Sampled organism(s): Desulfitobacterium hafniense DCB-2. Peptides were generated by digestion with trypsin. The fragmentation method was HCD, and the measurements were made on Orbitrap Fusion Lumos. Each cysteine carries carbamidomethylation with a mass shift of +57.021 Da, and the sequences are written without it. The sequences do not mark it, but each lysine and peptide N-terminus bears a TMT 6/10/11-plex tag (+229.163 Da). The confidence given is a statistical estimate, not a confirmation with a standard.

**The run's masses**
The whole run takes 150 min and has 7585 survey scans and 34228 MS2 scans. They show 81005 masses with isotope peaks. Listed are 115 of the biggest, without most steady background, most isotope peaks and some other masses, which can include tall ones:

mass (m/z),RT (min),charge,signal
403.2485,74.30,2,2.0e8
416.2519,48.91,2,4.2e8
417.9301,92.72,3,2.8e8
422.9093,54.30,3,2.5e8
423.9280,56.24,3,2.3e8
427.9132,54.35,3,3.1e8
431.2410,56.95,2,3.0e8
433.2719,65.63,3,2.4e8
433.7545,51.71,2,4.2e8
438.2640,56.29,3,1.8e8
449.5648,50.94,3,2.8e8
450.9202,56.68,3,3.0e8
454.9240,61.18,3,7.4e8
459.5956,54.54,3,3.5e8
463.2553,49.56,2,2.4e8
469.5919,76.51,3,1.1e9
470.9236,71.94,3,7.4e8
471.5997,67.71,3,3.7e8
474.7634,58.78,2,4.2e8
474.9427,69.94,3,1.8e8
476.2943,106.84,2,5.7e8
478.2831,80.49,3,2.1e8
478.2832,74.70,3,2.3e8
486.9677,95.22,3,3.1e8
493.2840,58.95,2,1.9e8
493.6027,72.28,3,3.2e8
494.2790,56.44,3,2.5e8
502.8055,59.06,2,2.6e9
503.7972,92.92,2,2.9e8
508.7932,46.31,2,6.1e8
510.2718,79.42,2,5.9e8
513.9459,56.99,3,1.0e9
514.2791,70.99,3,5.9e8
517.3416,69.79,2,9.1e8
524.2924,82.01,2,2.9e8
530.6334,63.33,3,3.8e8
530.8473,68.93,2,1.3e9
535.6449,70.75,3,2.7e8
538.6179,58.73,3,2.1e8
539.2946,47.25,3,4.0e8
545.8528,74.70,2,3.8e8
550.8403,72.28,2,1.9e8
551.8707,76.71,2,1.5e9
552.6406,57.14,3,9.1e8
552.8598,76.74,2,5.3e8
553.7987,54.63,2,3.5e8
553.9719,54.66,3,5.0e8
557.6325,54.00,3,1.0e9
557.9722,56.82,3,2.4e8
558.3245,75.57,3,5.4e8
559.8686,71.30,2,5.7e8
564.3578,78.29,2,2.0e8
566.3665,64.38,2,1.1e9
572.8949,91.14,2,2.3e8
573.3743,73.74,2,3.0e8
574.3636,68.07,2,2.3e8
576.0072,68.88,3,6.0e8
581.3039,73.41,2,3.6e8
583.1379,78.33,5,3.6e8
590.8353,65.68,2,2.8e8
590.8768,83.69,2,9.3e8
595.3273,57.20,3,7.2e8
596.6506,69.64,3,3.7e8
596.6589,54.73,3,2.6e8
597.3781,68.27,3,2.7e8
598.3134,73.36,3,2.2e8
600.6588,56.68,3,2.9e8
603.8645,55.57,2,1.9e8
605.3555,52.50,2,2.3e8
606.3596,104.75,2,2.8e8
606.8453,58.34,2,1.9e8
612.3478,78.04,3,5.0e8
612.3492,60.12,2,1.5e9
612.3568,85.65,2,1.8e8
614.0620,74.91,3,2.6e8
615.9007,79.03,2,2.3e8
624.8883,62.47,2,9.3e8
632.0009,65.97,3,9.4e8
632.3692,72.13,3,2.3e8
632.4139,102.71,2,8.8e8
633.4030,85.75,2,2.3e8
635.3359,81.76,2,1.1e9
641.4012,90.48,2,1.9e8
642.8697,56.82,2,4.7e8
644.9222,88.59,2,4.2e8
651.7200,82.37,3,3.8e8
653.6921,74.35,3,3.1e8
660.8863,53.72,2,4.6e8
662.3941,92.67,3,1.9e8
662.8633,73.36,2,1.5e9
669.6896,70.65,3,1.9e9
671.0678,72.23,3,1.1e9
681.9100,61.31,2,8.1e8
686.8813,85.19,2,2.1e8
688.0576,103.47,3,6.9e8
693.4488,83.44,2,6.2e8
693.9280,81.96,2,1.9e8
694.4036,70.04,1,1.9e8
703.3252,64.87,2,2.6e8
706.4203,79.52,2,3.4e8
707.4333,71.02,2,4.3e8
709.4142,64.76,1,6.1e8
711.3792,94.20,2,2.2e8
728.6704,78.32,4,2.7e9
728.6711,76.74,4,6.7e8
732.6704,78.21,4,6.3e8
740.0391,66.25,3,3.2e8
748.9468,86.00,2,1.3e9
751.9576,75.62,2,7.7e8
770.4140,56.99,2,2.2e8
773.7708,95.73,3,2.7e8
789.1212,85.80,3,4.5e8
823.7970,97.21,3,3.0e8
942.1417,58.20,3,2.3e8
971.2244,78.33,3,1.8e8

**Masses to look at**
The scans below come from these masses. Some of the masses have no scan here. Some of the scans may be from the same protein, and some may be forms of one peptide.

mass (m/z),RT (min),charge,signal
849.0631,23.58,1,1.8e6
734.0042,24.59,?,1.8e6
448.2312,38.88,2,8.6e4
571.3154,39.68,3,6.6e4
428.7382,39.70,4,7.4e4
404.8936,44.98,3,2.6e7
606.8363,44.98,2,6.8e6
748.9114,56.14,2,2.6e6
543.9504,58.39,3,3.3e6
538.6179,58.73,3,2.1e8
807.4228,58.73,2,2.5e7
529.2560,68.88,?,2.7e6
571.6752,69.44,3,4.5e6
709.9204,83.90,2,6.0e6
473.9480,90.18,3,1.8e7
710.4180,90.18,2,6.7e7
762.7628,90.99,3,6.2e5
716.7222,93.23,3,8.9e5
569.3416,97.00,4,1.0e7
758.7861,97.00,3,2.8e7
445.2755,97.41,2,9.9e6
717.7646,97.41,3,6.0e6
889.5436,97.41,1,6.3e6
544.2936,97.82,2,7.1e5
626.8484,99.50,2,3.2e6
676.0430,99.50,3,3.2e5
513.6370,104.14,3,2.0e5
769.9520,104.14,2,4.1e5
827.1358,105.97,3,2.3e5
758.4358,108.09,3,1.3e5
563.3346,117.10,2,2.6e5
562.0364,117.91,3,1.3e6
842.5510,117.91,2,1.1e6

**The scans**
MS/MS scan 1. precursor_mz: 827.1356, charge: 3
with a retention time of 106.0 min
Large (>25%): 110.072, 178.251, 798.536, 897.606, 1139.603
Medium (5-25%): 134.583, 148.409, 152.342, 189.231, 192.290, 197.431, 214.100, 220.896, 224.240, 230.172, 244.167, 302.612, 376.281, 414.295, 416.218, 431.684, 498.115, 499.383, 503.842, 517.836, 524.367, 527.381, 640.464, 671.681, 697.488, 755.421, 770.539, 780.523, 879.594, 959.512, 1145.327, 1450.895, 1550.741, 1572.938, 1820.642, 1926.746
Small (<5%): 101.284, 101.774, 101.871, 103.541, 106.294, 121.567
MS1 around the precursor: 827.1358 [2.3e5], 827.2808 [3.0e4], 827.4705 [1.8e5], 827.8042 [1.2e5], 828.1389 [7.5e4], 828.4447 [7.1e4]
Peak identities: {"y1": 376.281, "y4": 755.421, "y6": 959.512, "b2": 414.295, "b3": 527.381, "b4": 640.464, "b5": 697.488, "b6": 798.536, "b7": 897.606, "b8++": 517.836, "y8-CH4SO": 1139.603, "b6-H2O": 780.523, "b7-H2O": 879.594, "a3": 499.383, "a6": 770.539, "immonium H": 110.072, "whole tag": 230.172}
Likeliest peptide: LAIIGTVHIEPM[Oxidation]GFYSEK
How sure: 99%
From: Lipoprotein (Dhaf_1485, B8FP12)

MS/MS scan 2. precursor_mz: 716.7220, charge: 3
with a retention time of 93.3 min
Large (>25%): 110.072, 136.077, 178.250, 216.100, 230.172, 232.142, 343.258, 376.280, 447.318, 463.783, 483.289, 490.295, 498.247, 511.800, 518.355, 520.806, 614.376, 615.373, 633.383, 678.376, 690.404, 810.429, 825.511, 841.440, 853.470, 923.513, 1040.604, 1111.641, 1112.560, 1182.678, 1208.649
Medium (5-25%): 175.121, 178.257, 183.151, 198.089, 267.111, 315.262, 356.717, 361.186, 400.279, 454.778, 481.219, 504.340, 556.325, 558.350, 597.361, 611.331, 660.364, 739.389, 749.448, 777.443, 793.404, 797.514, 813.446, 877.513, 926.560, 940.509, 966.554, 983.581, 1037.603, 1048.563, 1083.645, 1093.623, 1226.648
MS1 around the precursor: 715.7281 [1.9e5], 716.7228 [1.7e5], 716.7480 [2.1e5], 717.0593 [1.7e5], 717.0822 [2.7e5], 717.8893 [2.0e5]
Peak identities: {"y1": 175.121, "y2": 232.142, "y3": 361.186, "y4": 498.247, "y5": 611.331, "y6": 739.389, "y7": 810.429, "y8": 923.513, "y10": 1093.623, "y11": 1208.649, "b1": 343.258, "b2": 490.295, "b4": 678.376, "b5": 841.440, "b6": 940.509, "b8": 1112.560, "y4-NH3": 481.219, "y7-NH3": 793.404, "b4-CH4SO": 614.376, "b4-H2O": 660.364, "b5-CH4SO": 777.443, "b8-CH4SO": 1048.563, "a1": 315.262, "a5": 813.446, "immonium H": 110.072, "immonium Y": 136.077, "whole tag": 230.172}
Likeliest peptide: LM[Oxidation]STYVN[Deamidated]GLLAQIHEGR
How sure: 99%
From: DNA polymerase I (polA, B8FU82)

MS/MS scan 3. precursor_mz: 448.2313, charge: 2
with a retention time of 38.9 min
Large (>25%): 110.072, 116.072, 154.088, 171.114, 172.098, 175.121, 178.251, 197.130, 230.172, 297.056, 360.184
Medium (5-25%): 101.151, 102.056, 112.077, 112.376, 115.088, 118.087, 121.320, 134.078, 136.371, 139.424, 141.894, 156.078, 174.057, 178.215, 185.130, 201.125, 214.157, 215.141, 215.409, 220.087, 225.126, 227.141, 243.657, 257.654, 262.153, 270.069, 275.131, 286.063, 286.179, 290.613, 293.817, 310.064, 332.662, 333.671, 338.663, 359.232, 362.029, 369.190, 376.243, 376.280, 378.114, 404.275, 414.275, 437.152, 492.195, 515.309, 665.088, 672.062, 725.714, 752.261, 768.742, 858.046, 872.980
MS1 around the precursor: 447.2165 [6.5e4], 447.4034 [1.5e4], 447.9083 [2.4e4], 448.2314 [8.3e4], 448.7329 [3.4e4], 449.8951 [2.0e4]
Peak identities: none made
Likeliest peptide: no confident match

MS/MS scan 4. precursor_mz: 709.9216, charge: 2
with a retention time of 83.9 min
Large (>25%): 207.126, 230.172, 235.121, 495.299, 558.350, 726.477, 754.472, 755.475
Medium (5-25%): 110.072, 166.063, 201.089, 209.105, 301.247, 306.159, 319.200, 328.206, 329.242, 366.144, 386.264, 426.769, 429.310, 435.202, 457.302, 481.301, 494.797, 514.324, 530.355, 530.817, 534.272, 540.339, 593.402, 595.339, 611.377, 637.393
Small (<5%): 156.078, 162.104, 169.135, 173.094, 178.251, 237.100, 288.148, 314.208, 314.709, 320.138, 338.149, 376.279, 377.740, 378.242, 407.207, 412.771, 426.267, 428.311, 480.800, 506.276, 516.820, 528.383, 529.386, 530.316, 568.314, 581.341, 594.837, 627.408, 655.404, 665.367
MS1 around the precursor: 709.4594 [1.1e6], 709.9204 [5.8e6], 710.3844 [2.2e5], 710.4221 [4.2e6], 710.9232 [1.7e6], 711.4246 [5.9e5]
Peak identities: {"y5": 568.314, "y6": 665.367, "b1": 329.242, "b2": 386.264, "b3": 457.302, "b4": 558.350, "b5": 655.404, "b6": 754.472, "b8++": 494.797, "b9++": 530.316, "b10++": 594.837, "b4-H2O": 540.339, "b5-H2O": 637.393, "a1": 301.247, "a3": 429.310, "a4": 530.355, "a5": 627.408, "a6": 726.477, "internal-PHA": 306.159, "internal-HAE-H2O": 320.138, "internal-HAE": 338.149, "internal-PHAE": 435.202, "internal-PHAEV": 534.272, "immonium H": 110.072, "whole tag": 230.172}
Likeliest peptide: VGATPVPHAEVL
How sure: 99%
From: Lipoprotein (Dhaf_1485, B8FP12)

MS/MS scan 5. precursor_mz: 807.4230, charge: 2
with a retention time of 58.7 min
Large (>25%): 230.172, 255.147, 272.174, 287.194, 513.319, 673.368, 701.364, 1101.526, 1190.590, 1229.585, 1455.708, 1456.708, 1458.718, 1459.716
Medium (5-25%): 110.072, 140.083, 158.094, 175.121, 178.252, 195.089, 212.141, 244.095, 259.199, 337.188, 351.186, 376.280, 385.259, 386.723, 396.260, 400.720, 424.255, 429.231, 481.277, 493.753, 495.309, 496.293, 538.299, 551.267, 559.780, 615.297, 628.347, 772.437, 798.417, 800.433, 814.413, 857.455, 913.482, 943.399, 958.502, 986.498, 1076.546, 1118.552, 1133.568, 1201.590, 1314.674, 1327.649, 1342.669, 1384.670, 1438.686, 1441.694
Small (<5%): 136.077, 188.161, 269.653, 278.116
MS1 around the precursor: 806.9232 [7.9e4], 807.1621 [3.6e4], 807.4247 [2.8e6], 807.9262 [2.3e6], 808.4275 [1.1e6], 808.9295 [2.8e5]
Peak identities: {"y1": 175.121, "y2": 272.174, "y3": 385.259, "y4": 513.319, "y5": 628.347, "y7": 814.413, "y8": 913.482, "y9": 1076.546, "y10": 1133.568, "y11": 1190.590, "y12": 1327.649, "b1": 287.194, "b2": 424.255, "b3": 481.277, "b4": 538.299, "b5": 701.364, "b6": 800.433, "b6++": 400.720, "b7": 857.455, "b7++": 429.231, "b8": 986.498, "b8++": 493.753, "b9": 1101.526, "b9++": 551.267, "b10": 1229.585, "b10++": 615.297, "b11": 1342.669, "y1-NH3": 158.094, "y2-NH3": 255.147, "y4-H2O": 495.309, "y4-NH3": 496.293, "a1": 259.199, "a2": 396.260, "a5": 673.368, "a6": 772.437, "a8": 958.502, "a10": 1201.590, "a11": 1314.674, "parent-H2O++": 798.417, "internal-HG": 195.089, "internal-DQ": 244.095, "internal-GGY": 278.116, "immonium H": 110.072, "immonium Y": 136.077, "whole tag": 230.172}
Likeliest peptide: GHGGYVGEDQIPR
How sure: 99%
From: 1,4-dihydroxy-2-naphthoyl-CoA synthase (menB, B8FTZ0)

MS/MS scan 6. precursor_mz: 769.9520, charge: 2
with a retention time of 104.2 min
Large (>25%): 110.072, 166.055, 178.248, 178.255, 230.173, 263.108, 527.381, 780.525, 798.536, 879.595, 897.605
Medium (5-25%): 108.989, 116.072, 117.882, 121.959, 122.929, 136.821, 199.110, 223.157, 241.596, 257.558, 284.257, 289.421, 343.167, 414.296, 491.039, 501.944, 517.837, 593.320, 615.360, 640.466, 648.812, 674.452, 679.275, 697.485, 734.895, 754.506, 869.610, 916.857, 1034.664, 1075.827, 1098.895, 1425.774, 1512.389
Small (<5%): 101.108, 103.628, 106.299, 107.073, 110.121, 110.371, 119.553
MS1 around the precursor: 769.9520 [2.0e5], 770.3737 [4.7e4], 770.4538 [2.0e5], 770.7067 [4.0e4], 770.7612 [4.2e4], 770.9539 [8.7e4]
Against scan 1, this peptide measures about 940.50 Da lighter. Recurring here: scan 1's b2, b3, b4, b5, b6, b7 and b8++.
Peak identities: {"y1": 166.055, "y2": 263.108, "b2": 414.296, "b3": 527.381, "b4": 640.466, "b5": 697.485, "b6": 798.536, "b7": 897.605, "b8": 1034.664, "b8++": 517.837, "y2-CH4SO": 199.110, "b6-H2O": 780.525, "b7-H2O": 879.595, "a7": 869.610, "immonium H": 110.072, "whole tag": 230.173}
Likeliest peptide: LAIIGTVHIEPM[Oxidation]
How sure: 90%
Alternative assignments: LAIIGTVHIEP[Oxidation]M (prob. 10%)
The peaks do not settle the modification site.
From: Lipoprotein (Dhaf_1485, B8FP12)

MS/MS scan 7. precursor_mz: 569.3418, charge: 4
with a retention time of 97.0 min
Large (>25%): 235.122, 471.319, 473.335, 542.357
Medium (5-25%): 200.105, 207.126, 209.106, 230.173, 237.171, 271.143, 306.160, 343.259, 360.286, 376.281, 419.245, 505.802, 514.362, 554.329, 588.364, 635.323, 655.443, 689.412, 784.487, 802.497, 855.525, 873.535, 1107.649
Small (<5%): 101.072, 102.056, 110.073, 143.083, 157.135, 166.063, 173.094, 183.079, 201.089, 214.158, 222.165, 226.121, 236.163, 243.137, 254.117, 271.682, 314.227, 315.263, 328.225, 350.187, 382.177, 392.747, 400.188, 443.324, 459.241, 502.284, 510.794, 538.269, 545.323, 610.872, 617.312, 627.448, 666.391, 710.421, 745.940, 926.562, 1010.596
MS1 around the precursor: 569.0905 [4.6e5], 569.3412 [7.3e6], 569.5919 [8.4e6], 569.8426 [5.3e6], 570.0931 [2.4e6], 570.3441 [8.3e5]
Peak identities: {"y1": 376.281, "y2": 473.335, "y2++": 237.171, "y3": 588.364, "y4": 689.412, "y5": 802.497, "y6": 873.535, "y7": 1010.596, "y7++": 505.802, "y8": 1107.649, "y8++": 554.329, "y9++": 610.872, "y11++": 710.421, "y12++": 745.940, "b1": 343.259, "b2": 471.319, "b3": 542.357, "b4": 655.443, "b5": 784.487, "b6": 855.525, "b7": 926.562, "y5-H2O++": 392.747, "y8-H2O++": 545.323, "y10-NH3++": 666.391, "a1": 315.263, "a2": 443.324, "a3": 514.362, "a4": 627.448, "internal-AA": 143.083, "internal-EA-CO": 173.094, "internal-EA-H2O": 183.079, "internal-QA": 200.105, "internal-EA": 201.089, "internal-PH-CO": 207.126, "internal-HA": 209.106, "internal-PH": 235.122, "internal-IE": 243.137, "internal-AAQ": 271.143, "internal-PHA": 306.160, "internal-EAAQ": 400.188, "internal-LPHA": 419.245, "internal-PHALTD": 635.323, "immonium Q": 101.072, "immonium E": 102.056, "immonium H": 110.073, "whole tag": 230.173}
Likeliest peptide: IQAIEAAQLPHALTDPK
How sure: 99%
From: Lipoprotein (Dhaf_1485, B8FP12)

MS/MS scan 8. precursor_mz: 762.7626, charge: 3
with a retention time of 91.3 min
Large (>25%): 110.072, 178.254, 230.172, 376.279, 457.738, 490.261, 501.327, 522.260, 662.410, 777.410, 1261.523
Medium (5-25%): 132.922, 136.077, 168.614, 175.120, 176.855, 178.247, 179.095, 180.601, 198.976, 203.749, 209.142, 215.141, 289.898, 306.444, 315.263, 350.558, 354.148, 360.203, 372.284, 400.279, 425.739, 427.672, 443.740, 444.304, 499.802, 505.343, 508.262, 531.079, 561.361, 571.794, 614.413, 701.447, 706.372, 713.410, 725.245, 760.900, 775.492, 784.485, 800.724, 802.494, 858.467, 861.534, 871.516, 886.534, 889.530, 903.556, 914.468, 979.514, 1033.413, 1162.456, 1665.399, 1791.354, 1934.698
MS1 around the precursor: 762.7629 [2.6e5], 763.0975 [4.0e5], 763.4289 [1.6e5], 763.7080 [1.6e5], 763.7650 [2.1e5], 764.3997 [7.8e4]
Peak identities: {"y1": 376.279, "y3": 561.361, "y4": 662.410, "y5": 775.492, "y6": 903.556, "b4": 706.372, "b5": 777.410, "b6": 914.468, "b6++": 457.738, "b7++": 522.260, "b8++": 571.794, "y6-NH3": 886.534, "b5-CH4SO": 713.410, "b7-CH4SO": 979.514, "a2": 444.304, "immonium H": 110.072, "whole tag": 230.172}
Likeliest peptide: EIM[Oxidation]SAHEVLQQITGQK
How sure: 99%
From: Polysaccharide deacetylase (Dhaf_3012, B8FYW2)

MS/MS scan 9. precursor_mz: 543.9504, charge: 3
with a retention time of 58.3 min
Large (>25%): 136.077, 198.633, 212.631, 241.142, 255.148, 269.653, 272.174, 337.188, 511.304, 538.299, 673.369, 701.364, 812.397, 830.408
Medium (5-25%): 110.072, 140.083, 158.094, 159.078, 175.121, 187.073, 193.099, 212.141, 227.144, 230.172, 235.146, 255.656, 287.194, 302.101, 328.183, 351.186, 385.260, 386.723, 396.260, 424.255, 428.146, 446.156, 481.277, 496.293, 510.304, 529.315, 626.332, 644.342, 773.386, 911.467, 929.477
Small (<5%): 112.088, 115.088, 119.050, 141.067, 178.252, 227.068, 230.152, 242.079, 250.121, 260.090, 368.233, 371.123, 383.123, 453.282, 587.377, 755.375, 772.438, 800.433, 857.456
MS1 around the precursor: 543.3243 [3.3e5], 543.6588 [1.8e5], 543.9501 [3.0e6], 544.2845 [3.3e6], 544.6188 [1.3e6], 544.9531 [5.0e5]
Peak identities: none made
Likeliest peptide: no peptide assigned

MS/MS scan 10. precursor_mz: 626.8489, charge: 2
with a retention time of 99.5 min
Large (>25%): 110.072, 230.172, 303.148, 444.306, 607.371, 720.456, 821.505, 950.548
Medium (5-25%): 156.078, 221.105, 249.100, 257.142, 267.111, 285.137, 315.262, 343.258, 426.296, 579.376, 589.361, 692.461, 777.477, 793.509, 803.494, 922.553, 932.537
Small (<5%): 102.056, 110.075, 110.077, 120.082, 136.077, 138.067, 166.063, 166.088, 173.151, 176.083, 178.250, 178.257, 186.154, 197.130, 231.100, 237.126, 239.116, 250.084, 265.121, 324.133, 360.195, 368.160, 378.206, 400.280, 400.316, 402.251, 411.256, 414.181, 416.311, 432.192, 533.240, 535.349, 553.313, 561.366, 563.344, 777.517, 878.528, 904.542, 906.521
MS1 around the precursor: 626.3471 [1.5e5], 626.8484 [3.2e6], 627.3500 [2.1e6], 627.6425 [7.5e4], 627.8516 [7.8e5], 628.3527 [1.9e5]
Peak identities: {"y1": 166.088, "y2": 303.148, "y3": 432.192, "y4": 533.240, "b1": 343.258, "b2": 444.306, "b3": 607.371, "b4": 720.456, "b5": 821.505, "b6": 950.548, "y2-H2O": 285.137, "y3-H2O": 414.181, "b2-H2O": 426.296, "b3-H2O": 589.361, "b5-H2O": 803.494, "b6-H2O": 932.537, "a1": 315.262, "a2": 416.311, "a3": 579.376, "a4": 692.461, "a5": 793.509, "a6": 922.553, "internal-TE": 231.100, "internal-TY-CO": 237.126, "internal-EH-CO": 239.116, "internal-EH-H2O": 249.100, "internal-TY": 265.121, "internal-EH": 267.111, "internal-TYL-H2O": 360.195, "internal-TEH": 368.160, "internal-TYL": 378.206, "immonium E": 102.056, "immonium H": 110.072, "immonium F": 120.082, "immonium Y": 136.077, "whole tag": 230.172}
Likeliest peptide: ITYLTEHF
How sure: 99%
From: Small ribosomal subunit protein uS15 (rpsO, Q24UJ1)

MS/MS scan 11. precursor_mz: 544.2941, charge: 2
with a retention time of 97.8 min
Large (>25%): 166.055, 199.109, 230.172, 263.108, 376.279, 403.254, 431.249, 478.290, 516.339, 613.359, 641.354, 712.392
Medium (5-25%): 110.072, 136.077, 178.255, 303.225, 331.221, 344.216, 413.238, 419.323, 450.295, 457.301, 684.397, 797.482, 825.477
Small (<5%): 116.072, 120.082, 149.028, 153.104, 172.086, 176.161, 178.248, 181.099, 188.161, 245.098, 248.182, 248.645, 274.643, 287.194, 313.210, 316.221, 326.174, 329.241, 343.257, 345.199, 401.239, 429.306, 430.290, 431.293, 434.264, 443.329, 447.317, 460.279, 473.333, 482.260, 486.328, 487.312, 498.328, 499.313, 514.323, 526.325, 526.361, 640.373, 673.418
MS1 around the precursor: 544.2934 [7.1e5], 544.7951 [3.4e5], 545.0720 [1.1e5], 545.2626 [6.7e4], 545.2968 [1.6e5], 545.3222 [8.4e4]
Peak identities: {"y1": 166.055, "y2": 263.108, "b1": 331.221, "b2": 478.290, "b3": 641.354, "b4": 712.392, "b5": 825.477, "y2-CH4SO": 199.109, "y2-H2O": 245.098, "b2-H2O": 460.279, "a1": 303.225, "a2": 450.295, "a3": 613.359, "a4": 684.397, "a5": 797.482, "immonium F": 120.082, "immonium Y": 136.077, "whole tag": 230.172}
Likeliest peptide: TFYALPM[Oxidation]
How sure: 99%
From: DNA polymerase I (polA, B8FU82)

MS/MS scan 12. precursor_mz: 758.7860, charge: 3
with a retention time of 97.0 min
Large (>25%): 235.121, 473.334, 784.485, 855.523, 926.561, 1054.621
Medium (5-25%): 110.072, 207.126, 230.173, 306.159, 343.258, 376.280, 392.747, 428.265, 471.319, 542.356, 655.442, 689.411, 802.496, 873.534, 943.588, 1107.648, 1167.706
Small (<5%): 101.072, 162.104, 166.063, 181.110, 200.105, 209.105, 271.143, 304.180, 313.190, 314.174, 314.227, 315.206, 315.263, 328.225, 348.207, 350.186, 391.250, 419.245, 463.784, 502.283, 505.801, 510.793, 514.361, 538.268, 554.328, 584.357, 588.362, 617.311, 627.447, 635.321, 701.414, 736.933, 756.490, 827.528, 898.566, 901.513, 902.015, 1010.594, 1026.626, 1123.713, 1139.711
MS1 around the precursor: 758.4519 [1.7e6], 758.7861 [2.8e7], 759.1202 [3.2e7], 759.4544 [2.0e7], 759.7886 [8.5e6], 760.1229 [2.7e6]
Same neutral mass as scan 7, at another charge and at about the same time. The peaks in common include that scan's y3, y4, y5, y6, y7, y7++, y8 and y8++.
Peak identities: {"y1": 376.280, "y2": 473.334, "y3": 588.362, "y4": 689.411, "y5": 802.496, "y6": 873.534, "y7": 1010.594, "y7++": 505.801, "y8": 1107.648, "y8++": 554.328, "b1": 343.258, "b2": 471.319, "b3": 542.356, "b4": 655.442, "b5": 784.485, "b6": 855.523, "b7": 926.561, "b8": 1054.621, "b9": 1167.706, "b11++": 701.414, "b12++": 736.933, "b15++": 901.513, "y5-H2O++": 392.747, "y6-H2O++": 428.265, "a1": 315.263, "a3": 514.361, "a4": 627.447, "a5": 756.490, "a6": 827.528, "a7": 898.566, "a8": 1026.626, "a9": 1139.711, "internal-HA-CO": 181.110, "internal-QA": 200.105, "internal-PH-CO": 207.126, "internal-HA": 209.105, "internal-PH": 235.121, "internal-AAQ": 271.143, "internal-PHA": 306.159, "internal-QAI": 313.190, "internal-AIE": 314.174, "internal-LPH": 348.207, "internal-LPHA": 419.245, "internal-PHALTD": 635.321, "immonium Q": 101.072, "immonium H": 110.072, "whole tag": 230.173, "b15++ isotope": 902.015}
Likeliest peptide: IQAIEAAQLPHALTDPK
How sure: 99%
From: Lipoprotein (Dhaf_1485, B8FP12)

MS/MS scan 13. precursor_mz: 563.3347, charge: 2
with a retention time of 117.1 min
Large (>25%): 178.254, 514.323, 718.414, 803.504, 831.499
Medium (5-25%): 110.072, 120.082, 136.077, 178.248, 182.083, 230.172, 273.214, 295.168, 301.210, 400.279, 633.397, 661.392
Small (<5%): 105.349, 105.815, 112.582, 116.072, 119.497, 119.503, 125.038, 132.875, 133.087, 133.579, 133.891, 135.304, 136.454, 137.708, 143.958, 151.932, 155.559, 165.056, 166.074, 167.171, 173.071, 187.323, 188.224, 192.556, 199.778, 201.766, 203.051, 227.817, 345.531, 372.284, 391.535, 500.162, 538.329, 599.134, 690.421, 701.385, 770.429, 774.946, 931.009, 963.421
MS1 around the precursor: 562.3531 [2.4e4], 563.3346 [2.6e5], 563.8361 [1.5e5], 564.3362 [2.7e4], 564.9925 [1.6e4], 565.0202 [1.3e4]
Peak identities: {"y1": 182.083, "y2": 295.168, "b1": 301.210, "b2": 400.279, "b3": 514.323, "b4": 661.392, "b5": 718.414, "b6": 831.499, "b5-NH3": 701.385, "a1": 273.214, "a2": 372.284, "a4": 633.397, "a5": 690.421, "a6": 803.504, "immonium F": 120.082, "immonium Y": 136.077, "whole tag": 230.172}
Likeliest peptide: AVNFGLIY
How sure: 99%
From: DNA polymerase I (polA, B8FU82)

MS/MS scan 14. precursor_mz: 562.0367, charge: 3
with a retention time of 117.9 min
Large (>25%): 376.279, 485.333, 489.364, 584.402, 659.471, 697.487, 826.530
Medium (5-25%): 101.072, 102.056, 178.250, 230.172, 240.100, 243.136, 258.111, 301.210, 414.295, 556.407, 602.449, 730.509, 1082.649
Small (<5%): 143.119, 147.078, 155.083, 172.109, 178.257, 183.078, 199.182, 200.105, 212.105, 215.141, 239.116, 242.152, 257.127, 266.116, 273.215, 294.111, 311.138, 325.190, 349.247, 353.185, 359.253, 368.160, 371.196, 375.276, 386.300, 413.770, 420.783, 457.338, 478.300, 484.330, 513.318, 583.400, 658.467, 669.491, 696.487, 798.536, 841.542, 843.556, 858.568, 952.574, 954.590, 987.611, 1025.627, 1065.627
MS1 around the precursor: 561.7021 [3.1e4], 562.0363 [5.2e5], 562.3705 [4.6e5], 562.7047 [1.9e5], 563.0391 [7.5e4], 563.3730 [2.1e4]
Peak identities: {"y1": 376.279, "y2": 489.364, "y3": 602.449, "y4": 659.471, "y5": 730.509, "y6": 858.568, "y7": 987.611, "b1": 301.210, "b2": 414.295, "b3": 485.333, "b4": 584.402, "b5": 697.487, "b6": 826.530, "b7": 954.590, "b8": 1025.627, "b9": 1082.649, "y1-NH3": 359.253, "y6-NH3": 841.542, "b9-NH3": 1065.627, "a1": 273.215, "a2": 386.300, "a3": 457.338, "a4": 556.407, "a5": 669.491, "a6": 798.536, "internal-QA-CO": 172.109, "internal-QA": 200.105, "internal-LE-CO": 215.141, "internal-EQ-H2O": 240.100, "internal-AGL": 242.152, "internal-LE": 243.136, "internal-QAG": 257.127, "internal-EQ": 258.111, "internal-LEQ-H2O": 353.185, "internal-LEQ": 371.196, "immonium Q": 101.072, "immonium E": 102.056, "whole tag": 230.172}
Likeliest peptide: ALAVLEQAGLIK
How sure: 99%
From: Lipoprotein (Dhaf_1485, B8FP12)

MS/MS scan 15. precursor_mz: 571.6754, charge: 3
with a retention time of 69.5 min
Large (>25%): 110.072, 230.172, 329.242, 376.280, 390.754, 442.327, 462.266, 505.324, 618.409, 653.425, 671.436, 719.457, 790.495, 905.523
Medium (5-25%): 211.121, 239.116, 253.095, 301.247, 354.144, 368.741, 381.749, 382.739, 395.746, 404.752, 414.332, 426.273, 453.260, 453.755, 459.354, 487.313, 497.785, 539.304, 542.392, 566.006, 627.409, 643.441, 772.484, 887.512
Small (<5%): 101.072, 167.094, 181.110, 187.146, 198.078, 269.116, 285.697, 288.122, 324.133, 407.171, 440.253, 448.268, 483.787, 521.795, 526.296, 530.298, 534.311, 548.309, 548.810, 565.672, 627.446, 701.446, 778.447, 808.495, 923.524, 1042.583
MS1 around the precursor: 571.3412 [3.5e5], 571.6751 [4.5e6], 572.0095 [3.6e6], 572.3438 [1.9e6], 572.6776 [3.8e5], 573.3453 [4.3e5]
Peak identities: {"y1": 376.280, "y2": 505.324, "y3": 618.409, "y4": 719.457, "y5": 790.495, "y6": 905.523, "y6++": 453.260, "y7": 1042.583, "y7++": 521.795, "b1": 329.242, "b2": 442.327, "b4": 671.436, "b5": 808.495, "b5++": 404.752, "b6": 923.524, "b6++": 462.266, "b7++": 497.785, "b8++": 548.309, "y2-H2O": 487.313, "y4-H2O": 701.446, "y5-H2O": 772.484, "y6-H2O": 887.512, "b4-H2O": 653.425, "b6-NH3++": 453.755, "b8-H2O++": 539.304, "a1": 301.247, "a2": 414.332, "a3": 542.392, "a4": 643.441, "parent-H2O+++": 565.672, "internal-TH-CO": 211.121, "internal-TH": 239.116, "internal-HD": 253.095, "internal-DAT": 288.122, "internal-HDA": 324.133, "internal-THD": 354.144, "immonium Q": 101.072, "immonium H": 110.072, "whole tag": 230.172, "b8++ isotope": 548.810}
Likeliest peptide: VIQTHDATLEK
How sure: 99%
From: Flagellar basal body protein (Dhaf_4121, B8FTN8)

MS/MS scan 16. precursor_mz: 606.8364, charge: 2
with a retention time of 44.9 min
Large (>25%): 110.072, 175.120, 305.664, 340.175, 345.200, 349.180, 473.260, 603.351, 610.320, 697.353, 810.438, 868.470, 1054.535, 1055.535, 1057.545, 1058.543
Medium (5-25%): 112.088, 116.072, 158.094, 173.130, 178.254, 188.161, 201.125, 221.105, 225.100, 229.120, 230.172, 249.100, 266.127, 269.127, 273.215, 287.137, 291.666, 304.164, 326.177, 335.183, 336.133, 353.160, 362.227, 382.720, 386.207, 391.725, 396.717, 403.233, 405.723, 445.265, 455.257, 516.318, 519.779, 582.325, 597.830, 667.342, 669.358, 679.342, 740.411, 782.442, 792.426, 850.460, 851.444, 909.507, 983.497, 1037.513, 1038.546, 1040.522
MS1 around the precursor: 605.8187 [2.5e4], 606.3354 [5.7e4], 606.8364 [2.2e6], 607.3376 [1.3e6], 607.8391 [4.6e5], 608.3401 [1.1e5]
Peak identities: {"y1": 175.120, "y2": 304.164, "y3": 403.233, "y4": 516.318, "y5": 603.351, "y6": 740.411, "y7": 868.470, "b1": 345.200, "b2": 473.260, "b3": 610.320, "b4": 697.353, "b4++": 349.180, "b5": 810.438, "b5++": 405.723, "b6": 909.507, "b6++": 455.257, "b7": 1038.546, "b7++": 519.779, "y1-NH3": 158.094, "y2-NH3": 287.137, "y3-NH3": 386.207, "y7-H2O": 850.460, "y7-NH3": 851.444, "b4-H2O": 679.342, "b4-H2O++": 340.175, "b5-H2O": 792.426, "b5-H2O++": 396.717, "a2": 445.265, "a3": 582.325, "a4": 669.358, "a5": 782.442, "parent-H2O++": 597.830, "internal-SI-CO": 173.130, "internal-SI": 201.125, "internal-HS": 225.100, "internal-VE": 229.120, "internal-QH": 266.127, "internal-QHS": 353.160, "immonium H": 110.072, "immonium R-NH3": 112.088, "whole tag": 230.172}
Likeliest peptide: DQHSIVER
How sure: 99%
From: DNA polymerase I (polA, B8FU82)

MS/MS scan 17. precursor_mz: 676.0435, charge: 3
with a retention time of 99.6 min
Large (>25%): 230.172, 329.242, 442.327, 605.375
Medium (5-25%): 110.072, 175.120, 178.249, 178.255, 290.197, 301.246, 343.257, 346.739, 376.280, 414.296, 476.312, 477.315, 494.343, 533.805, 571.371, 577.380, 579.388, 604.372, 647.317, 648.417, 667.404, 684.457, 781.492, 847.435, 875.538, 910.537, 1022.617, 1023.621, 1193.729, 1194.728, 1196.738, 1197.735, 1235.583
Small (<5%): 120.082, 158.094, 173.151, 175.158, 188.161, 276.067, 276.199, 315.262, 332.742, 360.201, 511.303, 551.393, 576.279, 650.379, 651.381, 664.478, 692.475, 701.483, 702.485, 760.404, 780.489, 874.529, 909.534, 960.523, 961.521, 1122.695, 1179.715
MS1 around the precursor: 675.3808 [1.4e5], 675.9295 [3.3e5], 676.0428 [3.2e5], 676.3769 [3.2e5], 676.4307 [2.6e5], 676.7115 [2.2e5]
Peak identities: {"y1": 175.120, "y3": 360.201, "y5": 576.279, "y6": 647.317, "y7": 760.404, "y8": 847.435, "y9": 960.523, "y11": 1235.583, "b1": 329.242, "b2": 442.327, "b3": 579.388, "b3++": 290.197, "b4": 692.475, "b4++": 346.739, "b7++": 533.805, "y1-NH3": 158.094, "a1": 301.246, "a3": 551.393, "a4": 664.478, "immonium H": 110.072, "whole tag": 230.172}
Likeliest peptide: VLHLVCDLSIASENAR
How sure: 99%
From: 1,4-dihydroxy-2-naphthoyl-CoA synthase (menB, B8FTZ0)

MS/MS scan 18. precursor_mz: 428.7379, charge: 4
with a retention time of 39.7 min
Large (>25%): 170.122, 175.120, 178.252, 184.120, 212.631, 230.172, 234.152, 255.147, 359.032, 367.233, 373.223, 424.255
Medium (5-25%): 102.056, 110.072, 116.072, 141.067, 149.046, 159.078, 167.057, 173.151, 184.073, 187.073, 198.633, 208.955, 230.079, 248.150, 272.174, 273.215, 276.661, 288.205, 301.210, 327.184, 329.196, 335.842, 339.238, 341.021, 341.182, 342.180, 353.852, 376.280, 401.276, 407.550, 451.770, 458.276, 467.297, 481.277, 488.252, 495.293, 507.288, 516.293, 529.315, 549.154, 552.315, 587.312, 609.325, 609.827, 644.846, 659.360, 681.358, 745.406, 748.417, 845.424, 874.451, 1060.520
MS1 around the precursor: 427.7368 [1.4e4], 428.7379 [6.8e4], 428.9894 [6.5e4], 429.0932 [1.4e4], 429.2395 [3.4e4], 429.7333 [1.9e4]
Peak identities: {"y1": 175.120, "y2": 272.174, "y3": 373.223, "y4": 488.252, "y6++": 451.770, "y7++": 516.293, "y9++": 609.325, "y10++": 644.846, "b1": 367.233, "b1++": 184.120, "b2": 424.255, "b2++": 212.631, "b3": 495.293, "b3++": 248.150, "b4": 552.315, "b4++": 276.661, "b5": 681.358, "b5++": 341.182, "y2-NH3": 255.147, "y7-H2O++": 507.288, "a1": 339.238, "a3": 467.297, "internal-GE-CO": 159.078, "internal-GE": 187.073, "internal-EGKD": 659.360, "immonium E": 102.056, "immonium H": 110.072, "whole tag": 230.172, "y9++ isotope": 609.827}
Likeliest peptide: HGAGEEGKDTPR
How sure: 99%
From: DNA polymerase I (polA, B8FU82)

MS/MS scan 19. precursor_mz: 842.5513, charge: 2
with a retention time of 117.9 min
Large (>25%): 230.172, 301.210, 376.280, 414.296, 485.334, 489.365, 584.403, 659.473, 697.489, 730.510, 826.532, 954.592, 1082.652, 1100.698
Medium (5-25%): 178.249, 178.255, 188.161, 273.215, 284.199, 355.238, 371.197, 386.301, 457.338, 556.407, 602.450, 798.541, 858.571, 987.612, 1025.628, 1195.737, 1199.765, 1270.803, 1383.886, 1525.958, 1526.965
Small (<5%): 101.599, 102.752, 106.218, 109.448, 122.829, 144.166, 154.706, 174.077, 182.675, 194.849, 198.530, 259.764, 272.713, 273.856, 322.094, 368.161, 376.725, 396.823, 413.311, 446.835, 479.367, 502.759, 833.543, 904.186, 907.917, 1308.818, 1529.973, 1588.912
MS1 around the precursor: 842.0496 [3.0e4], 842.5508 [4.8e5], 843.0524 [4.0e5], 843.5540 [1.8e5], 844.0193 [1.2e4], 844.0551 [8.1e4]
The same neutral mass as scan 14, in a different charge state and at about the same time. The peaks in common include scan 14's b9, y1, y2, y3, y4, y5, y6 and y7.
Peak identities: {"y1": 376.280, "y2": 489.365, "y3": 602.450, "y4": 659.473, "y5": 730.510, "y6": 858.571, "y7": 987.612, "y8": 1100.698, "y9": 1199.765, "y10": 1270.803, "y11": 1383.886, "b1": 301.210, "b2": 414.296, "b3": 485.334, "b4": 584.403, "b5": 697.489, "b6": 826.532, "b7": 954.592, "b8": 1025.628, "b9": 1082.652, "b10": 1195.737, "b11": 1308.818, "a1": 273.215, "a2": 386.301, "a3": 457.338, "a4": 556.407, "a6": 798.541, "parent-H2O++": 833.543, "internal-LAV": 284.199, "internal-AGLI": 355.238, "internal-LEQ": 371.197, "whole tag": 230.172}
Likeliest peptide: ALAVLEQAGLIK
How sure: 99%
From: Lipoprotein (Dhaf_1485, B8FP12)

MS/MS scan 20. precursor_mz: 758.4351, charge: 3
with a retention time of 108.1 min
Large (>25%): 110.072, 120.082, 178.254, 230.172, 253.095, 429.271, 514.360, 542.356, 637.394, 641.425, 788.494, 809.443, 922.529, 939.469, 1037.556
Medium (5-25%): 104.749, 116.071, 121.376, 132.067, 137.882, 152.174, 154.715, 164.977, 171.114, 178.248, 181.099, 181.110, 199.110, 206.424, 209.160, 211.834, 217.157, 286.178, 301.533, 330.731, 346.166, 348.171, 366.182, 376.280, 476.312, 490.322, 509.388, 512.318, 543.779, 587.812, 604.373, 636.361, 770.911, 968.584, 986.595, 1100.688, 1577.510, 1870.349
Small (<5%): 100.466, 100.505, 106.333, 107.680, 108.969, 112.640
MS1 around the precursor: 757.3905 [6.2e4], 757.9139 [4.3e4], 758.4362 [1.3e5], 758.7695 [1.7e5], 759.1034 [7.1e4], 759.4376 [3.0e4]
Peak identities: {"y1": 376.280, "y2": 490.322, "y3": 637.394, "y5": 809.443, "y6": 922.529, "y7": 1037.556, "y8++": 587.812, "b2": 429.271, "b3": 542.356, "b4": 641.425, "b5": 788.494, "b7": 986.595, "b7-H2O": 968.584, "a3": 514.360, "internal-LG": 171.114, "internal-PT-H2O": 181.099, "internal-PT": 199.110, "internal-HD": 253.095, "internal-IHD": 366.182, "immonium H": 110.072, "immonium F": 120.082, "whole tag": 230.172}
Likeliest peptide: AQIVFPTIHDLGDFNK
How sure: 99%
From: Sigma54 specific transcriptional regulator, Fis family (Dhaf_0531, B8FUV2)

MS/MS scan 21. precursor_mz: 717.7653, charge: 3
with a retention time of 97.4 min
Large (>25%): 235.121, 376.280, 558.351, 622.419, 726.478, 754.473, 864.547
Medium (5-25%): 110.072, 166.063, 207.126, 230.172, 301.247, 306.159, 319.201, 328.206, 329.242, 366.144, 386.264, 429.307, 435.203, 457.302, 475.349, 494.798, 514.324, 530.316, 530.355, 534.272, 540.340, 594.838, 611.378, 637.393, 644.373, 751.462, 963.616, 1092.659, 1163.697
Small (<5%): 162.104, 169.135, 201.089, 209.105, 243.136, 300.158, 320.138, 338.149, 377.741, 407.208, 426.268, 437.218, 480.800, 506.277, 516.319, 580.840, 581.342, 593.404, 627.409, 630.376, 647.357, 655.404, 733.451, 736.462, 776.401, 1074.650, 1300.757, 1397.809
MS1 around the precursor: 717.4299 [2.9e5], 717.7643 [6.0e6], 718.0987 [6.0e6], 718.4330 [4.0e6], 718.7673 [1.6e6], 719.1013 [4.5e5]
Compared with scan 4, the neutral mass is about 732.45 Da heavier. The peaks in common include scan 4's b2, b3, b4, b5, b6, b8++, b9++ and b10++. Shifted by that mass: scan 4's y5 to 1300.757 (y9 here), y6 to 1397.809 (y10 here).
Peak identities: {"y1": 376.280, "y2": 475.349, "y3": 622.419, "y4": 751.462, "y5": 864.547, "y6": 963.616, "y7": 1092.659, "y8": 1163.697, "y9": 1300.757, "y10": 1397.809, "b1": 329.242, "b2": 386.264, "b3": 457.302, "b4": 558.351, "b5": 655.404, "b6": 754.473, "b8++": 494.798, "b9++": 530.316, "b10++": 594.838, "b11++": 644.373, "y4-H2O": 733.451, "y7-H2O": 1074.650, "b4-H2O": 540.340, "b5-H2O": 637.393, "b6-H2O": 736.462, "a1": 301.247, "a3": 429.307, "a4": 530.355, "a5": 627.409, "a6": 726.478, "internal-AE": 201.089, "internal-PH-CO": 207.126, "internal-HA": 209.105, "internal-PH": 235.121, "internal-LE": 243.136, "internal-AEV": 300.158, "internal-PHA": 306.159, "internal-HAE-H2O": 320.138, "internal-HAE": 338.149, "internal-PHAE": 435.203, "internal-HAEV": 437.218, "internal-PHAEV": 534.272, "internal-PHAEVL": 647.357, "immonium H": 110.072, "whole tag": 230.172}
Likeliest peptide: VGATPVPHAEVLEFVK
How sure: 99%
From: Lipoprotein (Dhaf_1485, B8FP12)

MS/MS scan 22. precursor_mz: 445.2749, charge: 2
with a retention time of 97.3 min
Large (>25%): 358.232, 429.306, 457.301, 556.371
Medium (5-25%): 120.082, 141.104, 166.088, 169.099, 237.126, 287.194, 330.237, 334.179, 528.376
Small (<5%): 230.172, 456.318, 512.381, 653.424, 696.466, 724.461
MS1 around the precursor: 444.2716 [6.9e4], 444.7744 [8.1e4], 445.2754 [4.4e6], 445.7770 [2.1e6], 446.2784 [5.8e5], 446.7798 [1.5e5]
Peak identities: {"y1": 166.088, "y2": 237.126, "y3": 334.179, "b1": 287.194, "b2": 358.232, "b3": 457.301, "b4": 556.371, "b5": 653.424, "b6": 724.461, "a2": 330.237, "a3": 429.306, "a4": 528.376, "a6": 696.466, "internal-PA-CO": 141.104, "internal-PA": 169.099, "immonium F": 120.082, "whole tag": 230.172}
Likeliest peptide: GAVVPAF
How sure: 99%
From: Lipoprotein (Dhaf_1485, B8FP12)

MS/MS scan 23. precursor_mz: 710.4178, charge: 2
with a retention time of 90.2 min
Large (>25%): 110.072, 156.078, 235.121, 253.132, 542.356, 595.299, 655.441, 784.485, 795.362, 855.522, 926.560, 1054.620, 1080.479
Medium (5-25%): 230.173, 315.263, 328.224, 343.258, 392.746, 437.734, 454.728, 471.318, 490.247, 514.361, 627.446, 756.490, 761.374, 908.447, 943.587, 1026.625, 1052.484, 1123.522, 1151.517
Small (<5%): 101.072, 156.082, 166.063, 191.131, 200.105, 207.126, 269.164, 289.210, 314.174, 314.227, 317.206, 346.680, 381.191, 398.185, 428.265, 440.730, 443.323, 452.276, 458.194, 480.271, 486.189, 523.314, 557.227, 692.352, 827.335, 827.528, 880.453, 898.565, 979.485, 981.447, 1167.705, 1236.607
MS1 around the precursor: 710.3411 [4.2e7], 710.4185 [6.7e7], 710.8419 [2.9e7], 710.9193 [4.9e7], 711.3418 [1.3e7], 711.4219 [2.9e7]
Relative to scan 12, this peptide measures about 854.52 Da lighter. The peaks in common include that scan's b2, b3, b4, b5, b6, b7, b8 and b9. Moved by the same mass: scan 12's y7 to 156.078 (y1 here), y8 to 253.132 (y2 here).
Peak identities: {"y1": 156.078, "y2": 253.132, "b1": 343.258, "b2": 471.318, "b3": 542.356, "b4": 655.441, "b5": 784.485, "b6": 855.522, "b7": 926.560, "b8": 1054.620, "b9": 1167.705, "y2-H2O": 235.121, "a1": 315.263, "a2": 443.323, "a3": 514.361, "a4": 627.446, "a5": 756.490, "a6": 827.528, "a7": 898.565, "a8": 1026.625, "internal-QA": 200.105, "internal-AIE": 314.174, "immonium Q": 101.072, "immonium H": 110.072, "whole tag": 230.173}
Likeliest peptide: IQAIEAAQLPH
How sure: 99%
From: Lipoprotein (Dhaf_1485, B8FP12)

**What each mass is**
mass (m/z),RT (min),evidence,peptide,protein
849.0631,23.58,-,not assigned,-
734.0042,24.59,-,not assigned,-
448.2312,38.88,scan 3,not assigned,-
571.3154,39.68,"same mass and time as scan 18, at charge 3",HGAGEEGKDTPR,polA
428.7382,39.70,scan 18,HGAGEEGKDTPR,polA
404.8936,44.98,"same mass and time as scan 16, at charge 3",DQHSIVER,polA
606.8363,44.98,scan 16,DQHSIVER,polA
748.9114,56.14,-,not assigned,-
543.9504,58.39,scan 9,not assigned,-
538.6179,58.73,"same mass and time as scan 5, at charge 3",GHGGYVGEDQIPR,menB
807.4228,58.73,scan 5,GHGGYVGEDQIPR,menB
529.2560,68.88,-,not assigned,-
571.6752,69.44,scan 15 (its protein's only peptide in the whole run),VIQTHDATLEK,Flagellar basal body protein (B8FTN8) (rests on one peptide)
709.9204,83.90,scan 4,VGATPVPHAEVL,Lipoprotein (B8FP12)
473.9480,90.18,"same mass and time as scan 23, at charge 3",IQAIEAAQLPH,Lipoprotein (B8FP12)
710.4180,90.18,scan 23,IQAIEAAQLPH,Lipoprotein (B8FP12)
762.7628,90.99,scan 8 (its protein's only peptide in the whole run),EIM[Oxidation]SAHEVLQQITGQK,Polysaccharide deacetylase (B8FYW2) (rests on one peptide)
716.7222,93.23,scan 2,LM[Oxidation]STYVN[Deamidated]GLLAQIHEGR,polA
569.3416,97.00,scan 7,IQAIEAAQLPHALTDPK,Lipoprotein (B8FP12)
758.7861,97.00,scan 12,IQAIEAAQLPHALTDPK,Lipoprotein (B8FP12)
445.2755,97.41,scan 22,GAVVPAF,Lipoprotein (B8FP12)
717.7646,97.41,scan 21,VGATPVPHAEVLEFVK,Lipoprotein (B8FP12)
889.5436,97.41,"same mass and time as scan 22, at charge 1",GAVVPAF,Lipoprotein (B8FP12)
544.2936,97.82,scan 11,TFYALPM[Oxidation],polA
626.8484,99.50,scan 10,ITYLTEHF,rpsO
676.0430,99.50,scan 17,VLHLVCDLSIASENAR,menB
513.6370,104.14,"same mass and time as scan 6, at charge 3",LAIIGTVHIEPM[Oxidation] (site uncertain),Lipoprotein (B8FP12)
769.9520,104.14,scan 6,LAIIGTVHIEPM[Oxidation] (site uncertain),Lipoprotein (B8FP12)
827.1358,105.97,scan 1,LAIIGTVHIEPM[Oxidation]GFYSEK,Lipoprotein (B8FP12)
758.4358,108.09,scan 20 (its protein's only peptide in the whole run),AQIVFPTIHDLGDFNK,"Sigma54 specific transcriptional regulator, Fis family (B8FUV2) (rests on one peptide)"
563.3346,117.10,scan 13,AVNFGLIY,polA
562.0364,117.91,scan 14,ALAVLEQAGLIK,Lipoprotein (B8FP12)
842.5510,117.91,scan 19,ALAVLEQAGLIK,Lipoprotein (B8FP12)

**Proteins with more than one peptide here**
- Scans 1, 4, 6, 7, 12, 14, 19, 21, 22 and 23: 8 peptides of Lipoprotein (Dhaf_1485, B8FP12). These scans cover residues 47-62, 113-130, 155-166, 189-205 and 275-281 of its 281 residues.
- Scans 2, 11, 13, 16 and 18: 5 peptides of DNA polymerase I (polA, B8FU82). These scans cover residues 16-22, 288-299, 562-569, 579-595 and 701-708 of its 873 residues.
- Scans 5 and 17: 2 peptides of 1,4-dihydroxy-2-naphthoyl-CoA synthase (menB, B8FTZ0). These scans cover residues 87-99 and 130-145 of its 279 residues.